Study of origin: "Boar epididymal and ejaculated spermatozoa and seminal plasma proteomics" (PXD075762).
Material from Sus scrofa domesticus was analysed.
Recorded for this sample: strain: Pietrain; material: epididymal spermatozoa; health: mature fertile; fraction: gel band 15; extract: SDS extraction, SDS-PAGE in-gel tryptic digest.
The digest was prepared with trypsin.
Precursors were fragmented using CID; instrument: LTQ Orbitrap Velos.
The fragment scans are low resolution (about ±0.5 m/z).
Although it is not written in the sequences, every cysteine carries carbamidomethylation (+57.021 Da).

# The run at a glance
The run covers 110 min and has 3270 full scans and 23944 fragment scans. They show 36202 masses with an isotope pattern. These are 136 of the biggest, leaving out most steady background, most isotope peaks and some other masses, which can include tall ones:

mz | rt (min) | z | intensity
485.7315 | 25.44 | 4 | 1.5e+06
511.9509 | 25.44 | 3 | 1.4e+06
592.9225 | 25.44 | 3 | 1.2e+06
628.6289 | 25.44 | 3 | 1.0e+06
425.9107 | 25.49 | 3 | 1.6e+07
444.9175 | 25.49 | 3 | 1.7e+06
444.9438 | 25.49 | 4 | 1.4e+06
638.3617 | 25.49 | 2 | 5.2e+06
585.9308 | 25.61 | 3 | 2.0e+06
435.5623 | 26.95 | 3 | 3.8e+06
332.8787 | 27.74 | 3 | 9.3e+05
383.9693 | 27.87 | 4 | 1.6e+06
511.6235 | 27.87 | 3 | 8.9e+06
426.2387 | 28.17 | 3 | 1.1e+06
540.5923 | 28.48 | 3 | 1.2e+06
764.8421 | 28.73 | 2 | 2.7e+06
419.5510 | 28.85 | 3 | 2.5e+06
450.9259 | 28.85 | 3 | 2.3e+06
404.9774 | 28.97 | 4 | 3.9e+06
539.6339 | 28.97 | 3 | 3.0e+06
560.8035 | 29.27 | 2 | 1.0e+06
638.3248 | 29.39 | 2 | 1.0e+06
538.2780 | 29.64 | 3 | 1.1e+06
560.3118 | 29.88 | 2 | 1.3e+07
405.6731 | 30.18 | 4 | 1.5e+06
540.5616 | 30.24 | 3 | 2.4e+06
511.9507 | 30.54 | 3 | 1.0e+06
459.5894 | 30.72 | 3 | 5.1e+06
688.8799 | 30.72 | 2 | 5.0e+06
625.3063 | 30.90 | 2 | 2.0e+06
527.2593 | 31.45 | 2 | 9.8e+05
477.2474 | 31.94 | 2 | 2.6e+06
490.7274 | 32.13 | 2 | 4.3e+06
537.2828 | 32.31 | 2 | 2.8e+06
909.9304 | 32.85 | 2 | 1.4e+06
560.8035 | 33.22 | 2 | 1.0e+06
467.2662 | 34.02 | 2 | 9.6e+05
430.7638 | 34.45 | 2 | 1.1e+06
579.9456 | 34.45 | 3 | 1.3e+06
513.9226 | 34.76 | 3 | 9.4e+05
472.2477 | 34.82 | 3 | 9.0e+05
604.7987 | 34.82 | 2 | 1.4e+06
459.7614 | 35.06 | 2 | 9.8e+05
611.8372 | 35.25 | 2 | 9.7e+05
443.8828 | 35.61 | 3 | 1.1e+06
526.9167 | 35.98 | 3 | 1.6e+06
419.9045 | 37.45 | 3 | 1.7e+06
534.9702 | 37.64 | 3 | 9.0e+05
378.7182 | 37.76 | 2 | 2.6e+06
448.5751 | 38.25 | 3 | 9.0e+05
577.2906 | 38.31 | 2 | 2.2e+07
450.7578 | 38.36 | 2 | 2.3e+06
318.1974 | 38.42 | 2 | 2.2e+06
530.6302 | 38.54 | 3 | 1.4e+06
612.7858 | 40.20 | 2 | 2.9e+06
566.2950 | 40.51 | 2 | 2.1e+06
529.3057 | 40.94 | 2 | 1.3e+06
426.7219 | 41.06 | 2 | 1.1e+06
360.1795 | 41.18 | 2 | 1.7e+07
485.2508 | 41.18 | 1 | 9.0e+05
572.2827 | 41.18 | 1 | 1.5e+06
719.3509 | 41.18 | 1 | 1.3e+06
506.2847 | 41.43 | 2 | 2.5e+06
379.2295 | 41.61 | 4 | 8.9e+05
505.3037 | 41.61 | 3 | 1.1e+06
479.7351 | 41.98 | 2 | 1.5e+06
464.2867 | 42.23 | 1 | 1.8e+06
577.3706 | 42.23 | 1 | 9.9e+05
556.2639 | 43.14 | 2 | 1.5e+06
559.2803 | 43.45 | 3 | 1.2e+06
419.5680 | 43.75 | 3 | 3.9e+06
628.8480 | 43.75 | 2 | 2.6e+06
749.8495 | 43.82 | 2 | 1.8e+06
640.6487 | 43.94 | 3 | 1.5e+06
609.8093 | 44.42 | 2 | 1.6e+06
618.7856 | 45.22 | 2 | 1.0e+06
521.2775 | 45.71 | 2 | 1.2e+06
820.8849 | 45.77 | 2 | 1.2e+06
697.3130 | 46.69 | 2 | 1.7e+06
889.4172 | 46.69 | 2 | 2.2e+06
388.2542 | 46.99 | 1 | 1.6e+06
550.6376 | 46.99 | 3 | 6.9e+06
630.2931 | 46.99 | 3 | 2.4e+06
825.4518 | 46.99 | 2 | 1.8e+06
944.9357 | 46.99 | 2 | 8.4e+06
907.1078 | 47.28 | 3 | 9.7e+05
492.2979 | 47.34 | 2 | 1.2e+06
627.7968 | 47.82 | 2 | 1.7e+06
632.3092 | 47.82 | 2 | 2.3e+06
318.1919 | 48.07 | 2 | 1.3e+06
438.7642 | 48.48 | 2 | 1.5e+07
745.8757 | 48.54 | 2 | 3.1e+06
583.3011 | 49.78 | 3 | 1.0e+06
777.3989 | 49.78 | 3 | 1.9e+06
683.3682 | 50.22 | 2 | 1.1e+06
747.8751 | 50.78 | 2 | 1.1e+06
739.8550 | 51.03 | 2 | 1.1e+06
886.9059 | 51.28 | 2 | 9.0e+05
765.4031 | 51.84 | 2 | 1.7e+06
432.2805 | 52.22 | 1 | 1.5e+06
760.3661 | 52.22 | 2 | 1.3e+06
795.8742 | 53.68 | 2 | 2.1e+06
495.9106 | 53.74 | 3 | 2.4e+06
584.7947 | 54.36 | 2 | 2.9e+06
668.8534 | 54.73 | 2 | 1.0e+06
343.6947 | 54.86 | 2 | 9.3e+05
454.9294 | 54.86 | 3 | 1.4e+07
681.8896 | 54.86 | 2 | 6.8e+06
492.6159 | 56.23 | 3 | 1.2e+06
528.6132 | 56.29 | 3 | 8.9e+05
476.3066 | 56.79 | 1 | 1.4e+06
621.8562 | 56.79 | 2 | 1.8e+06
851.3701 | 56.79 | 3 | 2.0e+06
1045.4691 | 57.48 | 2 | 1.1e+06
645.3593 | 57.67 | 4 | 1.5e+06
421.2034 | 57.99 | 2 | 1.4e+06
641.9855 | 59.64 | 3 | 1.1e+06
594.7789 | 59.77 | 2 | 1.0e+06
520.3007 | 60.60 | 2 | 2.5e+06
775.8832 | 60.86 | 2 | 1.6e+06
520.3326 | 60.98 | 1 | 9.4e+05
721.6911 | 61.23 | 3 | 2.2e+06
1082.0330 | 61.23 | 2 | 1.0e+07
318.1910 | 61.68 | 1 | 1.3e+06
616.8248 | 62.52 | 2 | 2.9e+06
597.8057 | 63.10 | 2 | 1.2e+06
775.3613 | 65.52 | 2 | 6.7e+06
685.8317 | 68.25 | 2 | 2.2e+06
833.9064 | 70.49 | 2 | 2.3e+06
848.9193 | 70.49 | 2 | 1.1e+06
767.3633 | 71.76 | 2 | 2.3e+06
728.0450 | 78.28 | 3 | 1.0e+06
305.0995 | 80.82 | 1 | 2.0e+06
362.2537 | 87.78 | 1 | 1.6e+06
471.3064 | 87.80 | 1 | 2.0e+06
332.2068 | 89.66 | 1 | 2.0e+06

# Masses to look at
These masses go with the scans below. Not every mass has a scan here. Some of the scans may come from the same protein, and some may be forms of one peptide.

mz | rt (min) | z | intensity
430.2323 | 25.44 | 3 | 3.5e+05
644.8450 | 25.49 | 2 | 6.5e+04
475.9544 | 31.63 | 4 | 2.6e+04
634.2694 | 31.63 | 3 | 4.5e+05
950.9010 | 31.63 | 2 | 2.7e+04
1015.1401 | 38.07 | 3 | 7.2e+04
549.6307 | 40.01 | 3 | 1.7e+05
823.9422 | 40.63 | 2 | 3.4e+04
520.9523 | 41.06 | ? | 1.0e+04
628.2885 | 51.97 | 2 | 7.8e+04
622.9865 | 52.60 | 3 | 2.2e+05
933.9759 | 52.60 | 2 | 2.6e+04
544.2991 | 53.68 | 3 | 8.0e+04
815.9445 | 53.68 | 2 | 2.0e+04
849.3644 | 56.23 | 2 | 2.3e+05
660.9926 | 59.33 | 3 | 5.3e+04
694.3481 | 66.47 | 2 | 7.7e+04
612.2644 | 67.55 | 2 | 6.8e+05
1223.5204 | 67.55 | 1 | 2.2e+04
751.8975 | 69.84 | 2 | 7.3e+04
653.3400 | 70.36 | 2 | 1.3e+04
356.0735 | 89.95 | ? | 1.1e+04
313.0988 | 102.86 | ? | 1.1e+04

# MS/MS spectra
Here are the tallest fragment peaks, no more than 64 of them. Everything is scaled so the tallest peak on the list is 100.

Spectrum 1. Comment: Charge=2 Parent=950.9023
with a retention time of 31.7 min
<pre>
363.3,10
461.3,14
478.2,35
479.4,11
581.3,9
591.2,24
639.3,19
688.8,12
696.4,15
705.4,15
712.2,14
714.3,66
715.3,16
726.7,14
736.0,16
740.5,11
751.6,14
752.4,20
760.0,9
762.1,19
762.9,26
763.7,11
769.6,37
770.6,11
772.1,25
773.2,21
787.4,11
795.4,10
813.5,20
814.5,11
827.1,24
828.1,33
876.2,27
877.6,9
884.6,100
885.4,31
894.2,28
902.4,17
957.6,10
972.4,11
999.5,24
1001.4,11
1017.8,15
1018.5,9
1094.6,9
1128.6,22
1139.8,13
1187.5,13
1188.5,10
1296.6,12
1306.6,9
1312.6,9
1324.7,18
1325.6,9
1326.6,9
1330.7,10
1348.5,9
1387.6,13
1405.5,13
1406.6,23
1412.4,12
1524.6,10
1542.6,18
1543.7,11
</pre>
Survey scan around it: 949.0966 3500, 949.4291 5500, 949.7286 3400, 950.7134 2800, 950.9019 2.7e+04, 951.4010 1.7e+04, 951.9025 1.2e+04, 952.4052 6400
Peak annotations: 714.3 [y7], 813.5 [y8 +V], 884.6 [y9 +A], 1128.6 [y11 +ED], 1348.5 [y13 +GY], 1405.5 [y14 +G], 1542.6 [y15 +H], 772.1 [y15^2+], 902.4 [b8], 1187.5 [b11 +DAV], 1324.7 [b12 +H], 696.4 [y7-H2O], 795.4 [y8-H2O], 1330.7 [y13-H2O], 1387.6 [y14-H2O], 478.2 [b4-H2O], 1306.6 [b12-H2O], 827.1 [b16^2+ or y16-H2O^2+], 999.5 [y10 or b9-H2O], 715.3 [y7 iso1], 814.5 [y8 iso1], 1188.5 [b11 iso1], 1325.6 [b12 iso1], 1543.7 [y15 iso1]
Possible peptides:
  DDKHGGYEDAVHSGALDD (prob. 0.99)

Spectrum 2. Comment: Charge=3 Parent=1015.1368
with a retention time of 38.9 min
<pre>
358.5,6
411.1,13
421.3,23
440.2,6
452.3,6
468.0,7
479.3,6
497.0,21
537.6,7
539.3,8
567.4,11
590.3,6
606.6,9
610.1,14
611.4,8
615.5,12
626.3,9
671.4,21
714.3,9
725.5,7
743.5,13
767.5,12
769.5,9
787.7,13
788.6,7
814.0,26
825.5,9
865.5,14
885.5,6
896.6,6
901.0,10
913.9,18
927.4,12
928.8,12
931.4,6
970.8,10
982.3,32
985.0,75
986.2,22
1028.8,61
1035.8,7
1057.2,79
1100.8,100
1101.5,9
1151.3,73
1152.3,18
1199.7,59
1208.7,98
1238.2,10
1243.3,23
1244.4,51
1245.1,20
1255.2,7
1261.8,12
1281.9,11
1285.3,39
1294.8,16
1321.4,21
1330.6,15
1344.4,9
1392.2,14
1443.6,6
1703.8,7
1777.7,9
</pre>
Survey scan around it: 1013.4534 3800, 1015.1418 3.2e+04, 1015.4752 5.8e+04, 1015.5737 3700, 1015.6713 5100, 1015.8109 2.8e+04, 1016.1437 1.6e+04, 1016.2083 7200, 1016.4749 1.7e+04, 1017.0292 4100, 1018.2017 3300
Peak annotations: 611.4 [y5], 767.5 [y6 +R], 896.6 [y7 +E], 1199.7 [y10 +ESS], 671.4 [y12^2+ +AA], 901.0 [y17^2+], 985.0 [y19^2+ +PA], 1028.8 [y20^2+ +S], 1057.2 [y21^2+ +G], 1100.8 [y22^2+ +S], 1151.3 [y23^2+ +T], 1208.7 [y24^2+ +D], 1244.4 [y25^2+ +A], 1294.8 [y26^2+ +T], 1330.6 [y27^2+ +A], 931.4 [b10], 1281.9 [b27^2+], 539.3 [b6-H2O], 725.5 [b8-H2O], 913.9 [b21-H2O^2+]
Possible peptides:
  LEAAATADTSGSPAGTTTVAAESSEREGYSR (prob. 0.99)

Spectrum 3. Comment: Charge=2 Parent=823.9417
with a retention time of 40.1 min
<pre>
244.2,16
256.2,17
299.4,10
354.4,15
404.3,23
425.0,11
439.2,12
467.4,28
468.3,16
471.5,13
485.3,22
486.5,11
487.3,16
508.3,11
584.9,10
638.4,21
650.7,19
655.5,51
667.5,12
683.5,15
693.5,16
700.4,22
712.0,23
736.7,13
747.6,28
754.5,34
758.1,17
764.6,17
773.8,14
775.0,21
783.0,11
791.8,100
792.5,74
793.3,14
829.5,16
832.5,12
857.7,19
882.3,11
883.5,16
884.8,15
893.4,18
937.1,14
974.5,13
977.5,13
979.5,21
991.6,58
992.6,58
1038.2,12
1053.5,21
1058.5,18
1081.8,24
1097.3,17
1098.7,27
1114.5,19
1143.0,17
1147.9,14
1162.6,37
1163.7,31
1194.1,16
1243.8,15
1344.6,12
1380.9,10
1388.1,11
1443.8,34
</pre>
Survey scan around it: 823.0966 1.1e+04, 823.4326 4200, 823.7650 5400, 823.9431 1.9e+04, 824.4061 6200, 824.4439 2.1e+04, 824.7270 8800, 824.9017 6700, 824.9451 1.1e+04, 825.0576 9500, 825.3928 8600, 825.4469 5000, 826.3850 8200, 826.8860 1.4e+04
Peak annotations: 404.3 [y4], 764.6 [y7 +NM[+15.9949]V], 893.4 [y8 +E], 992.6 [y9 +V], 1162.6 [y11 +GL], 244.2 [b2 +KD], 485.3 [b4 +QI], 655.5 [b6 +GL], 754.5 [b7 +V], 883.5 [b8 +E], 1243.8 [b11 +NM[+15.9949]V], 1344.6 [b12 +T], 1443.8 [b13 +V], 974.5 [y9-H2O], 638.4 [b6-NH3], 979.5 [b9-H2O], 1163.7 [y11 iso1]
Possible peptides:
  KDQIGLVENM[+15.9949]VTVGK (prob. 0.99)

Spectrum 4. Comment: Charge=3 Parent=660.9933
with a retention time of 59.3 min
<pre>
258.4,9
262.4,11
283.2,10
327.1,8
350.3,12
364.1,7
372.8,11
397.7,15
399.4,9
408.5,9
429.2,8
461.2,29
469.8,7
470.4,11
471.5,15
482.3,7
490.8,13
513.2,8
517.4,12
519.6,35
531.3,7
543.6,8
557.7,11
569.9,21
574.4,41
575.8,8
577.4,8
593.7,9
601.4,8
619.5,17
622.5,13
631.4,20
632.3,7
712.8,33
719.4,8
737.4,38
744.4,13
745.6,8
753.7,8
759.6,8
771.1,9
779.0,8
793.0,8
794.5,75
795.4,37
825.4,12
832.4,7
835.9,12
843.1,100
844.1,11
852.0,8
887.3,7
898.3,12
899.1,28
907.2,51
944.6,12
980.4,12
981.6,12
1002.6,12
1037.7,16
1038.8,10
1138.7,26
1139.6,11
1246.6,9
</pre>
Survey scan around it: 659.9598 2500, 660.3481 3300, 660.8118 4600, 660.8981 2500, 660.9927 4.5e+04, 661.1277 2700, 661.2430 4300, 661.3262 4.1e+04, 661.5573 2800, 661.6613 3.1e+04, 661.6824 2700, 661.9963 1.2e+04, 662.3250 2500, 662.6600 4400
Peak annotations: 569.9 [y11^2+], 619.5 [y12^2+ +V], 899.1 [y18^2+], 744.4 [b8], 843.1 [b9 +V], 737.4 [b15^2+], 482.3 [b5-NH3], 844.1 [b9 iso1]
Possible peptides:
  ALSINASSVEVNAMSSSTGR (prob. 0.60)
  anything else (prob. 0.40)

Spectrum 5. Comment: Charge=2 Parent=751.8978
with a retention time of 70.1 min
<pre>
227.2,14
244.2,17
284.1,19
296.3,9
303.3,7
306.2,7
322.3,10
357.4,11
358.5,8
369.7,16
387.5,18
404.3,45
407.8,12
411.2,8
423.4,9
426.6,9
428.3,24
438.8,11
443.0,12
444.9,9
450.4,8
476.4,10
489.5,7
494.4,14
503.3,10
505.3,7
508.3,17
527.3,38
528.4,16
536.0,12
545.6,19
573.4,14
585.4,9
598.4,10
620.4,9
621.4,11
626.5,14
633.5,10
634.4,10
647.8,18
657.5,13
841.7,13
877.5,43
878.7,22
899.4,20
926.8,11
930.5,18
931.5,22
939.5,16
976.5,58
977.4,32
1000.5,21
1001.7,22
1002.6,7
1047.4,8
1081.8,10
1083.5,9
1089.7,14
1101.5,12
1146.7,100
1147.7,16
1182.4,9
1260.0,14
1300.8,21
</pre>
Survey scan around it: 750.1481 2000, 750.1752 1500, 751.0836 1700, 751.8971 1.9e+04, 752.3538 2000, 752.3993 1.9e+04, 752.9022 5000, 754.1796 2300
Peak annotations: 303.3 [y3 +VGK], 404.3 [y4 +T], 503.3 [y5 +V], 634.4 [y6 +M], 877.5 [y8 +EN], 976.5 [y9 +V], 1089.7 [y10 +L], 545.6 [y10^2+], 1146.7 [y11 +G], 244.2 [b2 +DQ], 357.4 [b3 +I], 527.3 [b5 +GL], 626.5 [b6 +V], 1000.5 [b9 +ENM], 227.2 [b2-NH3], 598.4 [a6], 528.4 [b5 iso1], 878.7 [y8 iso1], 977.4 [y9 iso1], 1147.7 [y11 iso1]
Possible peptides:
  DQIGLVENMVTVGK (prob. 0.99)

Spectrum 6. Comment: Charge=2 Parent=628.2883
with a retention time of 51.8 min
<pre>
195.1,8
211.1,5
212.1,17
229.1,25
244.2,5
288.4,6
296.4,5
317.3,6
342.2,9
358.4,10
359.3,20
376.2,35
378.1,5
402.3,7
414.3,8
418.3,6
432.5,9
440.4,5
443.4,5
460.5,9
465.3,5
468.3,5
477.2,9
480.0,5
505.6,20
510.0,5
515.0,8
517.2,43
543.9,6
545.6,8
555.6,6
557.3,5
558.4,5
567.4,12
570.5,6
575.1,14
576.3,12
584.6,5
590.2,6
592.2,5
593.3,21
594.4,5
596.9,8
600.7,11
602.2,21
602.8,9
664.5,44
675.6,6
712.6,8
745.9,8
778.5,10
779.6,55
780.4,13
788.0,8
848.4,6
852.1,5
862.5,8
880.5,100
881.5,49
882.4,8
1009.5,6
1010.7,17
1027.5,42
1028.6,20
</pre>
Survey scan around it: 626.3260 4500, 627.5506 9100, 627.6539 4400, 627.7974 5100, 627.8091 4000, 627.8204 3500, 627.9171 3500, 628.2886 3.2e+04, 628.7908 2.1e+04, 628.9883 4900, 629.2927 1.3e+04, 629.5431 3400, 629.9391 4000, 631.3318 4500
Peak annotations: 288.4 [y2 +IR], 402.3 [y3 +N], 517.2 [y4 +N[+0.9840]], 664.5 [y5 +F], 779.6 [y6 +D], 880.5 [y7 +T], 1027.5 [y8 +F], 229.1 [b2 +NN], 376.2 [b3 +F], 477.2 [b4 +T], 592.2 [b5 +D], 862.5 [y7-H2O], 1009.5 [y8-H2O], 211.1 [b2-H2O], 212.1 [b2-NH3], 358.4 [b3-H2O], 359.3 [b3-NH3], 780.4 [y6 iso1], 881.5 [y7 iso1], 1028.6 [y8 iso1]
Possible peptides:
  NNFTDFN[+0.9840]NIR (prob. 0.85)
  NNFTDFNN[+0.9840]IR (prob. 0.15)

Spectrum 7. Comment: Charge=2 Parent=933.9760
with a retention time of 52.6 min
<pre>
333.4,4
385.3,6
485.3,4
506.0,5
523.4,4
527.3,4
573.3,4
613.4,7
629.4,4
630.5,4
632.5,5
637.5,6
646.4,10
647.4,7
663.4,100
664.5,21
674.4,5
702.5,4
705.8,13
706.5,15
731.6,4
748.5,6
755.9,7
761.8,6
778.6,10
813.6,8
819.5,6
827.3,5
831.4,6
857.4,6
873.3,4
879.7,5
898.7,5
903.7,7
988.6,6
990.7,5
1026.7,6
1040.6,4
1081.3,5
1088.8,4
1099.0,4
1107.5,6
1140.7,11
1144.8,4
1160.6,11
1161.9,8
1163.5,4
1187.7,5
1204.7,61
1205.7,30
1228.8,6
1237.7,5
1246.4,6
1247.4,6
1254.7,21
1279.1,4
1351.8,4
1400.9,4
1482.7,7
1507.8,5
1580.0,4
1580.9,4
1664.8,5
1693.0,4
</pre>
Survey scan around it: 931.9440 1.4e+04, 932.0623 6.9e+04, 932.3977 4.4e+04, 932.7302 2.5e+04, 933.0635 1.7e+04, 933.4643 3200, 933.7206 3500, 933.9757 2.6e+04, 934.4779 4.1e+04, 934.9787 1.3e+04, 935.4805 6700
Peak annotations: 663.4 [y5], 778.6 [y6 +D], 1026.7 [y8 +FT], 1140.7 [y9 +N], 1254.7 [y10 +N], 705.8 [y11^2+ +R], 613.4 [b5], 988.6 [b8 +NNF], 1204.7 [b10 +TD], 1351.8 [b11 +F], 1693.0 [b14 +NNI], 385.3 [y3-NH3], 646.4 [y5-NH3], 1237.7 [y10-NH3], 1187.7 [b10-NH3], 664.5 [y5 iso1], 1205.7 [b10 iso1]
Possible peptides:
  TILERNNFTDFNNIR (prob. 0.99)

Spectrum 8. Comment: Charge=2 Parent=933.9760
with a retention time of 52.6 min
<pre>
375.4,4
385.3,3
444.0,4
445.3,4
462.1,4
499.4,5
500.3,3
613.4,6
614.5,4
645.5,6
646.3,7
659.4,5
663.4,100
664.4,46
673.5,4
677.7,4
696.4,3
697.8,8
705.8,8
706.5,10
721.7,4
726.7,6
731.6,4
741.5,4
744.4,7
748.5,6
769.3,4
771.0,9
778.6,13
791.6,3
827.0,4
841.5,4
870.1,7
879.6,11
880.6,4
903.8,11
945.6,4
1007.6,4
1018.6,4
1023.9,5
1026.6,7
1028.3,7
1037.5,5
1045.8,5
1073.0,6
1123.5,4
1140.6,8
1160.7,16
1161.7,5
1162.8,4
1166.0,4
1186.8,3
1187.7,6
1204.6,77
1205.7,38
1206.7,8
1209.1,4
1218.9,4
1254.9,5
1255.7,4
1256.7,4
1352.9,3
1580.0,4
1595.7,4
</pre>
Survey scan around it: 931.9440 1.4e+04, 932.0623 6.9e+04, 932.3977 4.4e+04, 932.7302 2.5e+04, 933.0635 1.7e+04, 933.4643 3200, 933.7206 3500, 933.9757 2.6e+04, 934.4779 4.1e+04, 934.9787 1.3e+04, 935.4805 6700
Same precursor as scan 7 and at about the same time. Recurring here: scan 7's b5, b10, y5, y6, y8, y9 and y11^2+.
Peak annotations: 663.4 [y5], 778.6 [y6 +D], 879.6 [y7 +T], 1026.6 [y8 +F], 1140.6 [y9 +N], 705.8 [y11^2+ +RN], 827.0 [y13^2+ +LE], 613.4 [b5], 841.5 [b7 +NN], 1204.6 [b10 +FTD], 385.3 [y3-NH3], 499.4 [y4-NH3], 645.5 [y5-H2O], 646.3 [y5-NH3], 1123.5 [y9-NH3], 1187.7 [b10-NH3], 664.4 [y5 iso1], 880.6 [y7 iso1], 1205.7 [b10 iso1]
Possible peptides:
  TILERNNFTDFNNIR (prob. 0.99)

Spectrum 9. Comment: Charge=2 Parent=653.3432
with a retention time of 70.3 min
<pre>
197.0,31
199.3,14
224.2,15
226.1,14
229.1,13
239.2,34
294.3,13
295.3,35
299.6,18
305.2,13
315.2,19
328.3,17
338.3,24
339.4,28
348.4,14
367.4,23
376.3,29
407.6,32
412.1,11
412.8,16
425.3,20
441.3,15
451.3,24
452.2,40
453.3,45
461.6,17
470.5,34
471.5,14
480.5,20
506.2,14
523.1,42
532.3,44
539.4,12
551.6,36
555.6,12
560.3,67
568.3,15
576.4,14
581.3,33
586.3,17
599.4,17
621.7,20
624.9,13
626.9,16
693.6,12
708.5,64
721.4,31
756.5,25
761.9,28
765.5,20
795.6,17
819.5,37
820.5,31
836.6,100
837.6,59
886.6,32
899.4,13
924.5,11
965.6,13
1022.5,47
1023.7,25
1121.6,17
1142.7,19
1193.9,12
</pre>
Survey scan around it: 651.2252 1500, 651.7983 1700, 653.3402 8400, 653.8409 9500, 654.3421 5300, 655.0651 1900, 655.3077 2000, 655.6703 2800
Peak annotations: 338.3 [y2 +YR], 451.3 [y3 +L], 708.5 [y6 +ASV], 836.6 [y7 +Q], 1022.5 [y8 +W], 560.3 [y9^2+ +P], 470.5 [b3 +WPW], 756.5 [b6 +QAS], 532.3 [y4-H2O], 452.2 [b3-H2O], 581.3 [b4-NH3], 471.5 [b3 iso1], 837.6 [y7 iso1], 1023.7 [y8 iso1]
Possible peptides:
  WPWQASVLYR (prob. 0.80)
  anything else (prob. 0.20)

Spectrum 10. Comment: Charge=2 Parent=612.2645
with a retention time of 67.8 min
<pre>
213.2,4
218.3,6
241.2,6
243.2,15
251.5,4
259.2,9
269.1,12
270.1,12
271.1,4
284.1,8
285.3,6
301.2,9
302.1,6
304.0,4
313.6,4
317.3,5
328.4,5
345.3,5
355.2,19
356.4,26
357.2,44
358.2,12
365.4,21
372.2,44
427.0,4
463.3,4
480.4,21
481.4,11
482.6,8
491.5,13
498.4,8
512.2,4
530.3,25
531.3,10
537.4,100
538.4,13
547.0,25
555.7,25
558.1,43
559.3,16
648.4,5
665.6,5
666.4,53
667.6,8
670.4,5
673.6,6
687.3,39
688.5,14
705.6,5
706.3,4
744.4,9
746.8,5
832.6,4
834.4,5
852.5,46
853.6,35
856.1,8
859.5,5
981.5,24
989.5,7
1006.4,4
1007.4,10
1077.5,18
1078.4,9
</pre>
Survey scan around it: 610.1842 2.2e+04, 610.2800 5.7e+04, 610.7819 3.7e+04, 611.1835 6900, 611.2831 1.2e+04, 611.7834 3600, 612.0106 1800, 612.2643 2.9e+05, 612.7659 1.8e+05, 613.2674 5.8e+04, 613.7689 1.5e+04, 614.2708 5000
Peak annotations: 218.3 [y2 +AK], 365.4 [y3 +F], 480.4 [y4 +D], 537.4 [y5 +G], 666.4 [y6 +E], 852.5 [y7 +W], 981.5 [y8 +E], 491.5 [y8^2+], 555.7 [y9^2+ +E], 243.2 [b2 +[+42.0106]-AE], 372.2 [b3 +E], 558.1 [b4 +W], 687.3 [b5 +E], 744.4 [b6 +G], 859.5 [b7 +D], 1006.4 [b8 +F], 1077.5 [b9 +A], 463.3 [y4-NH3], 648.4 [y6-H2O], 834.4 [y7-H2O], 547.0 [y9-H2O^2+], 989.5 [b8-NH3], 530.3 [a4], 538.4 [y5 iso1], 559.3 [b4 iso1], 1078.4 [b9 iso1]
Possible peptides:
  [+42.0106]-AEEWEGDFAK (prob. 0.99)

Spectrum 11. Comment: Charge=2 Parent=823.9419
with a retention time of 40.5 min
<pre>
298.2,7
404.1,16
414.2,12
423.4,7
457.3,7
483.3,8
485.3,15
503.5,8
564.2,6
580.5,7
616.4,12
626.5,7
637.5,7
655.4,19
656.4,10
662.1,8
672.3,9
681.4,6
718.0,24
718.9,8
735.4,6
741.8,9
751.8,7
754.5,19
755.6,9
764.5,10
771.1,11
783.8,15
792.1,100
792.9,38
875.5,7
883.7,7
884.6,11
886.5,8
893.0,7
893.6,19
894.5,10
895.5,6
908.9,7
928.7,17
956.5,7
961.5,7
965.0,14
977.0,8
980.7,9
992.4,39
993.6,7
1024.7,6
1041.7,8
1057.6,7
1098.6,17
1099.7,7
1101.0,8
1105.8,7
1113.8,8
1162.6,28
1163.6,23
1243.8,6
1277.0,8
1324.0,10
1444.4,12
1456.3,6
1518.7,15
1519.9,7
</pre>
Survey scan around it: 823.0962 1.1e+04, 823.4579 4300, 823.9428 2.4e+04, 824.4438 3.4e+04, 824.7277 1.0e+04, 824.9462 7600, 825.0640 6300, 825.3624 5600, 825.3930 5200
The same precursor as scan 3 and at about the same time. Recurring here: that scan's b7, b8, b11, y4, y7, y8, y9 and y11.
Peak annotations: 404.1 [y4], 503.5 [y5 +V], 764.5 [y7 +NM[+15.9949]], 893.6 [y8 +E], 992.4 [y9 +V], 1105.8 [y10 +L], 1162.6 [y11 +G], 1518.7 [y14 +DQI], 485.3 [b4], 655.4 [b6 +GL], 754.5 [b7 +V], 883.7 [b8 +E], 1243.8 [b11 +NM[+15.9949]V], 875.5 [y8-H2O], 637.5 [b6-H2O], 457.3 [a4], 656.4 [b6 iso1], 755.6 [b7 iso1], 894.5 [y8 iso1], 993.6 [y9 iso1], 1163.6 [y11 iso1], 1519.9 [y14 iso1]
Possible peptides:
  KDQIGLVENM[+15.9949]VTVGK (prob. 0.99)

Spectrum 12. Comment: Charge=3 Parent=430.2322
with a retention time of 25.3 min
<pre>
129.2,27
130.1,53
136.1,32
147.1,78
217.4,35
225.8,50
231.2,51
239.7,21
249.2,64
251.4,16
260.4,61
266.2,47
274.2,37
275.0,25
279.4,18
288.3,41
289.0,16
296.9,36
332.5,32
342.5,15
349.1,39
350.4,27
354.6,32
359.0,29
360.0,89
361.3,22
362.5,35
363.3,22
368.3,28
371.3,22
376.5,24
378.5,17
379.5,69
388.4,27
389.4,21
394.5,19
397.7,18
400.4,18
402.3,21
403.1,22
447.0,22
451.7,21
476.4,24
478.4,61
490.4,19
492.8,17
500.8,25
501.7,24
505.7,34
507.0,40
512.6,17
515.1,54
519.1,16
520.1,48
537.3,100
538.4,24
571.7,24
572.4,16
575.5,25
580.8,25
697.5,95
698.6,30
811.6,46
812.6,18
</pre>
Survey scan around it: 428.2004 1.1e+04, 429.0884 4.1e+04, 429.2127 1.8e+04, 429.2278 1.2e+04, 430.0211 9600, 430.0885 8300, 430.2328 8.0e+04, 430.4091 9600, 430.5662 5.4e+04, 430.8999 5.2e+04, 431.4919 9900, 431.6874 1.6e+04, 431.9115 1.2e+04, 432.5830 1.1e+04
Peak annotations: 147.1 [y1 +K], 260.4 [y2 +L], 537.3 [y4 +NY], 697.5 [y5 +C], 349.1 [y5^2+], 811.6 [y6 +N], 512.6 [y8^2+ +IV], 580.8 [y9^2+ +H], 266.2 [b2 +KH], 379.5 [b3 +I], 478.4 [b4 +V], 239.7 [b4^2+], 296.9 [b5^2+ +N], 129.2 [y1-H2O], 361.3 [b3-H2O], 136.1 [immonium Y], 538.4 [y4 iso1], 698.6 [y5 iso1], 812.6 [y6 iso1]
Possible peptides:
  KHIVNCNYLK (prob. 0.99)

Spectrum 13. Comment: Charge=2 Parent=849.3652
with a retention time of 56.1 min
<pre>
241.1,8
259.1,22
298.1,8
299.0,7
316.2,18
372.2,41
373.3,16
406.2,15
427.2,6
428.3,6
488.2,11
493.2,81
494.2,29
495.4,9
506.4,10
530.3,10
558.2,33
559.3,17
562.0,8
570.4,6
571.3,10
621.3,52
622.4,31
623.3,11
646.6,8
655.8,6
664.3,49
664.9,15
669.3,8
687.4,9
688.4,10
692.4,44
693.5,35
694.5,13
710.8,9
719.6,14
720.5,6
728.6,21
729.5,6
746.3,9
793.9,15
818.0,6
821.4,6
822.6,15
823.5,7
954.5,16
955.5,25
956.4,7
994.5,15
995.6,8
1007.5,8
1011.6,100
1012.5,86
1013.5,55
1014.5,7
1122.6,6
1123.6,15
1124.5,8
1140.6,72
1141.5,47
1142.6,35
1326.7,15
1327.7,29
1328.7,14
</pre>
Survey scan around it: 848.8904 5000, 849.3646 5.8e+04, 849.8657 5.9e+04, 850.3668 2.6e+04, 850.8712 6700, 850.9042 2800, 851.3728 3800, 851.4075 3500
Against scan 10, the neutral mass is about 474.20 Da heavier. The peaks in common include that scan's b3, b4 and b5. Shifted by that mass: that scan's y2 to 692.4 (y6 here), y4 to 954.5 (y8 here), y5 to 1011.6 (y9 here), y6 to 1140.6 (y10 here), y7 to 1326.7 (y11 here).
Peak annotations: 406.2 [y3 +CAR], 493.2 [y4 +S], 621.3 [y5 +K], 692.4 [y6 +A], 954.5 [y8 +DF], 1011.6 [y9 +G], 506.4 [y9^2+], 1140.6 [y10 +E], 1326.7 [y11 +W], 664.3 [y11^2+], 728.6 [y12^2+ +E], 372.2 [b3 +[+42.0106]-AEE], 558.2 [b4 +W], 687.4 [b5 +E], 821.4 [y7-H2O], 994.5 [y9-NH3], 1122.6 [y10-H2O], 1123.6 [y10-NH3], 719.6 [y12-H2O^2+], 669.3 [b5-H2O], 530.3 [a4], 494.2 [y4 iso1], 995.6 [y9-NH3 iso1], 1124.5 [y10-NH3 iso1], 1141.5 [y10 iso1]
Possible peptides:
  [+42.0106]-AEEWEGDFAKSCAR (prob. 0.99)

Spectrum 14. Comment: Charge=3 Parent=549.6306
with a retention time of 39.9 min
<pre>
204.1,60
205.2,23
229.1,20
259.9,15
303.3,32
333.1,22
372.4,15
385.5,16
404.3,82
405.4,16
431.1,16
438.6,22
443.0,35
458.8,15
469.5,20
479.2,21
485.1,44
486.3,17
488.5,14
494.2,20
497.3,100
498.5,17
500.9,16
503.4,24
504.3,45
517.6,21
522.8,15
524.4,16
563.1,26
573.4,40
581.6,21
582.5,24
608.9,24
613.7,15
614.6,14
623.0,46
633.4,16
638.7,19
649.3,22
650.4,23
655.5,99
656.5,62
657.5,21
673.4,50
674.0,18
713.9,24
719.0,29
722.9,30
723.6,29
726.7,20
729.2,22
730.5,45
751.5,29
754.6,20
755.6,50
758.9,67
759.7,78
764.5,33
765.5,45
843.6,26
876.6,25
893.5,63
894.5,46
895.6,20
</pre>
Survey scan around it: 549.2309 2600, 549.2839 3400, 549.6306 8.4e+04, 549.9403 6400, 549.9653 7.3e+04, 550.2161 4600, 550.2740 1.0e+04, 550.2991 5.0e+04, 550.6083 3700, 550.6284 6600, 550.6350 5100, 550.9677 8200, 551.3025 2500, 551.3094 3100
Same neutral mass as scan 11, in a different charge state. Shared peaks include that scan's b6, b7, y4, y5, y7 and y8.
Peak annotations: 204.1 [y2 +GK], 303.3 [y3 +V], 404.3 [y4 +T], 503.4 [y5 +V], 650.4 [y6 +M[+15.9949]], 764.5 [y7 +N], 893.5 [y8 +E], 497.3 [y9^2+ +V], 638.7 [y12^2+ +IGL], 372.4 [b3 +KDQ], 655.5 [b6 +IGL], 754.6 [b7 +V], 524.4 [b5-H2O], 405.4 [y4 iso1], 894.5 [y8 iso1]
Possible peptides:
  KDQIGLVENM[+15.9949]VTVGK (prob. 0.99)

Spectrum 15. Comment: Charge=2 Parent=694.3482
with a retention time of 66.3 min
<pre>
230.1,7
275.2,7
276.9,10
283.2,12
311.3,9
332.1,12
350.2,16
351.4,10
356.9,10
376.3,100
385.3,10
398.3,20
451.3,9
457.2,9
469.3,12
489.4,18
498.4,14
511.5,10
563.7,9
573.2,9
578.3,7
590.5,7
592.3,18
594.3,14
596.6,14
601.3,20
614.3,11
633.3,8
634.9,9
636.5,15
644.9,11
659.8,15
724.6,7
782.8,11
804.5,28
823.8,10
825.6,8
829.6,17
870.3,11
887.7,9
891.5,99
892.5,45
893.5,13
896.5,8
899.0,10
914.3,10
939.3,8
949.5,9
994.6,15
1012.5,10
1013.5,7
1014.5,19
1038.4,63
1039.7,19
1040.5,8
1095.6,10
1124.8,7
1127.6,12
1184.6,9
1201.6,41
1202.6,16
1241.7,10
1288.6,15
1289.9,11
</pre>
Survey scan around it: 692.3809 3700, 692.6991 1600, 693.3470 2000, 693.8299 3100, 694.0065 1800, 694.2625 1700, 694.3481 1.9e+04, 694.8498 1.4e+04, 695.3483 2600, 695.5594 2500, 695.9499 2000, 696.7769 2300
Peak annotations: 275.2 [y2 +QK], 376.3 [y3 +T], 489.4 [y4 +I], 804.5 [y6 +EW], 891.5 [y7 +S], 1038.4 [y8 +F], 1201.6 [y9 +Y], 601.3 [y9^2+], 1288.6 [y10 +S], 644.9 [y10^2+], 350.2 [b3 +VSY], 1012.5 [b8], 1241.7 [b10 +TQ], 1184.6 [y9-NH3], 994.6 [b8-H2O], 1095.6 [b9-H2O], 469.3 [a4], 892.5 [y7 iso1], 1013.5 [b8 iso1], 1202.6 [y9 iso1]
Possible peptides:
  VSYFSEWITQK (prob. 0.99)

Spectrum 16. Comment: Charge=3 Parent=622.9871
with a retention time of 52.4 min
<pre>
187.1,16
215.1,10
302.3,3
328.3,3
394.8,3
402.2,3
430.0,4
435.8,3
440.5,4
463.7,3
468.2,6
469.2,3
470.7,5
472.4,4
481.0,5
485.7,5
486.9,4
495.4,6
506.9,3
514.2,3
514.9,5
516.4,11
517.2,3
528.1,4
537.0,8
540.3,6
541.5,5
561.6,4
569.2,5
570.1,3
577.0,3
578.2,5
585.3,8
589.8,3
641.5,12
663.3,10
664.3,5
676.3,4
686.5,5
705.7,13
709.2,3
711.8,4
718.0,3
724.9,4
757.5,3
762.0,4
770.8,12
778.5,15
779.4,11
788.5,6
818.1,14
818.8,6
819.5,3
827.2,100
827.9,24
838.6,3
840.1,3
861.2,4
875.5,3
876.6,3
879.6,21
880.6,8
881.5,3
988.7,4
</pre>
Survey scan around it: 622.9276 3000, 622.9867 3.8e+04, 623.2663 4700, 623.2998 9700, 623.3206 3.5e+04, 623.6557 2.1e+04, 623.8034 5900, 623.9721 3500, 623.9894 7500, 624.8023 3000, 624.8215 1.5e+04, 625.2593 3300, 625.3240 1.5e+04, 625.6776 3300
Same neutral mass as scan 7, at another charge and at about the same time. The peaks in common include scan 7's b8, y5, y6 and y11^2+.
Peak annotations: 402.2 [y3 +NIR], 516.4 [y4 +N], 663.3 [y5 +F], 778.5 [y6 +D], 879.6 [y7 +T], 705.7 [y11^2+], 770.8 [y12^2+ +E], 827.2 [y13^2+ +L], 215.1 [b2 +TI], 328.3 [b3 +L], 988.7 [b8], 818.1 [y13-H2O^2+], 187.1 [a2], 517.2 [y4 iso1], 664.3 [y5 iso1], 880.6 [y7 iso1]
Possible peptides:
  TILERNNFTDFNNIR (prob. 0.99)

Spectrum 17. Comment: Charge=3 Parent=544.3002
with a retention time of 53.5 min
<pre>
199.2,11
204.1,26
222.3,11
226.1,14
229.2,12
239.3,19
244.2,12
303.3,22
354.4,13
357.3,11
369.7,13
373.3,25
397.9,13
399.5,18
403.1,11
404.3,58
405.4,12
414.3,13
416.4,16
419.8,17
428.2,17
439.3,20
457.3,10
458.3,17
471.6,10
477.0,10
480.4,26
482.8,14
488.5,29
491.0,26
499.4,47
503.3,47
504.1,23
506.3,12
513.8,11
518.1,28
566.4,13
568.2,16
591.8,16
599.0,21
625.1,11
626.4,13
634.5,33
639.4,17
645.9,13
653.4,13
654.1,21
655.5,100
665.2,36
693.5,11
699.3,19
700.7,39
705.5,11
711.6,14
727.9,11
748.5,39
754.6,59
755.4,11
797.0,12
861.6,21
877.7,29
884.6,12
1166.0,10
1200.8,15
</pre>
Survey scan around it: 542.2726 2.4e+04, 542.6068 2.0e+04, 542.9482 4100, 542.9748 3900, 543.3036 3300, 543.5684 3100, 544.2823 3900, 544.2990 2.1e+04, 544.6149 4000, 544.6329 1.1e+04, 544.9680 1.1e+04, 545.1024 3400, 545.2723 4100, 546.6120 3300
Compared with scan 3, the neutral mass is about 15.99 Da lighter. The peaks in common include that scan's b2, b6, b7 and y4. Shifted by that mass: scan 3's y7 to 748.5, y8 to 877.7.
Peak annotations: 204.1 [y2 +GK], 303.3 [y3 +V], 404.3 [y4 +T], 503.3 [y5 +V], 634.5 [y6 +M], 748.5 [y7 +N], 877.7 [y8 +E], 439.3 [y8^2+], 244.2 [b2 +KD], 655.5 [b6], 754.6 [b7 +V], 499.4 [b9^2+ +EN], 665.2 [b12^2+ +MVT], 705.5 [b13-H2O^2+], 457.3 [a4], 405.4 [y4 iso1], 755.4 [b7 iso1]
Possible peptides:
  KDQIGLVENMVTVGK (prob. 0.99)

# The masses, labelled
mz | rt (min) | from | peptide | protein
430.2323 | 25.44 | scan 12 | KHIVNCNYLK | HINT3
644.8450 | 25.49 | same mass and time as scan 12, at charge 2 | KHIVNCNYLK | HINT3
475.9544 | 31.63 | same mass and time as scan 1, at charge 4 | DDKHGGYEDAVHSGALDD | T-complex protein 1 subunit alpha (A0A8D1D132)
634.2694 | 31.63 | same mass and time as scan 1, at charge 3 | DDKHGGYEDAVHSGALDD | T-complex protein 1 subunit alpha (A0A8D1D132)
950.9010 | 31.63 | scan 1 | DDKHGGYEDAVHSGALDD | T-complex protein 1 subunit alpha (A0A8D1D132)
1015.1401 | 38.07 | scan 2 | LEAAATADTSGSPAGTTTVAAESSEREGYSR | HINT3
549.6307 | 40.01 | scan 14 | KDQIGLVENM[+15.9949]VTVGK | HINT3
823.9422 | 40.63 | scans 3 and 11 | KDQIGLVENM[+15.9949]VTVGK | HINT3
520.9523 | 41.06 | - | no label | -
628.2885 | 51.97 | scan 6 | NNFTDFN[+0.9840]NIR (site uncertain) | HINT3
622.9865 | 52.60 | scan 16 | TILERNNFTDFNNIR | HINT3
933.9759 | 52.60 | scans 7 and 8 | TILERNNFTDFNNIR | HINT3
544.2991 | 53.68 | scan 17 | KDQIGLVENMVTVGK | HINT3
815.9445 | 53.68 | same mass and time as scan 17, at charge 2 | KDQIGLVENMVTVGK | HINT3
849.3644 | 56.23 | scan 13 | [+42.0106]-AEEWEGDFAKSCAR | HINT3
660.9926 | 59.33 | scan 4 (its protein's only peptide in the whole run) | ALSINASSVEVNAMSSSTGR (uncertain) | TMPRSS11A, if the peptide is right (rests on one peptide)
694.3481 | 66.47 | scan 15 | VSYFSEWITQK | tryptase (A0A8D1JED9)
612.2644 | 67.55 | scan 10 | [+42.0106]-AEEWEGDFAK | HINT3
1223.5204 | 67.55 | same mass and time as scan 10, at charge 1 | [+42.0106]-AEEWEGDFAK | HINT3
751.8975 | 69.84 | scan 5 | DQIGLVENMVTVGK | HINT3
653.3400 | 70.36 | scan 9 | WPWQASVLYR (uncertain) | tryptase (A0A8D1JED9), if the peptide is right
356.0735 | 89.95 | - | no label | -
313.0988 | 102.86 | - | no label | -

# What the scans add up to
- Scans 2, 3, 5, 6, 7, 8, 10, 11, 12, 13, 14, 16 and 17: 8 peptides of Adenosine 5'-monophosphoramidase HINT3 (HINT3, A0A8D0JUM2). These scans cover residues 2-46 and 91-130 of its 182 residues.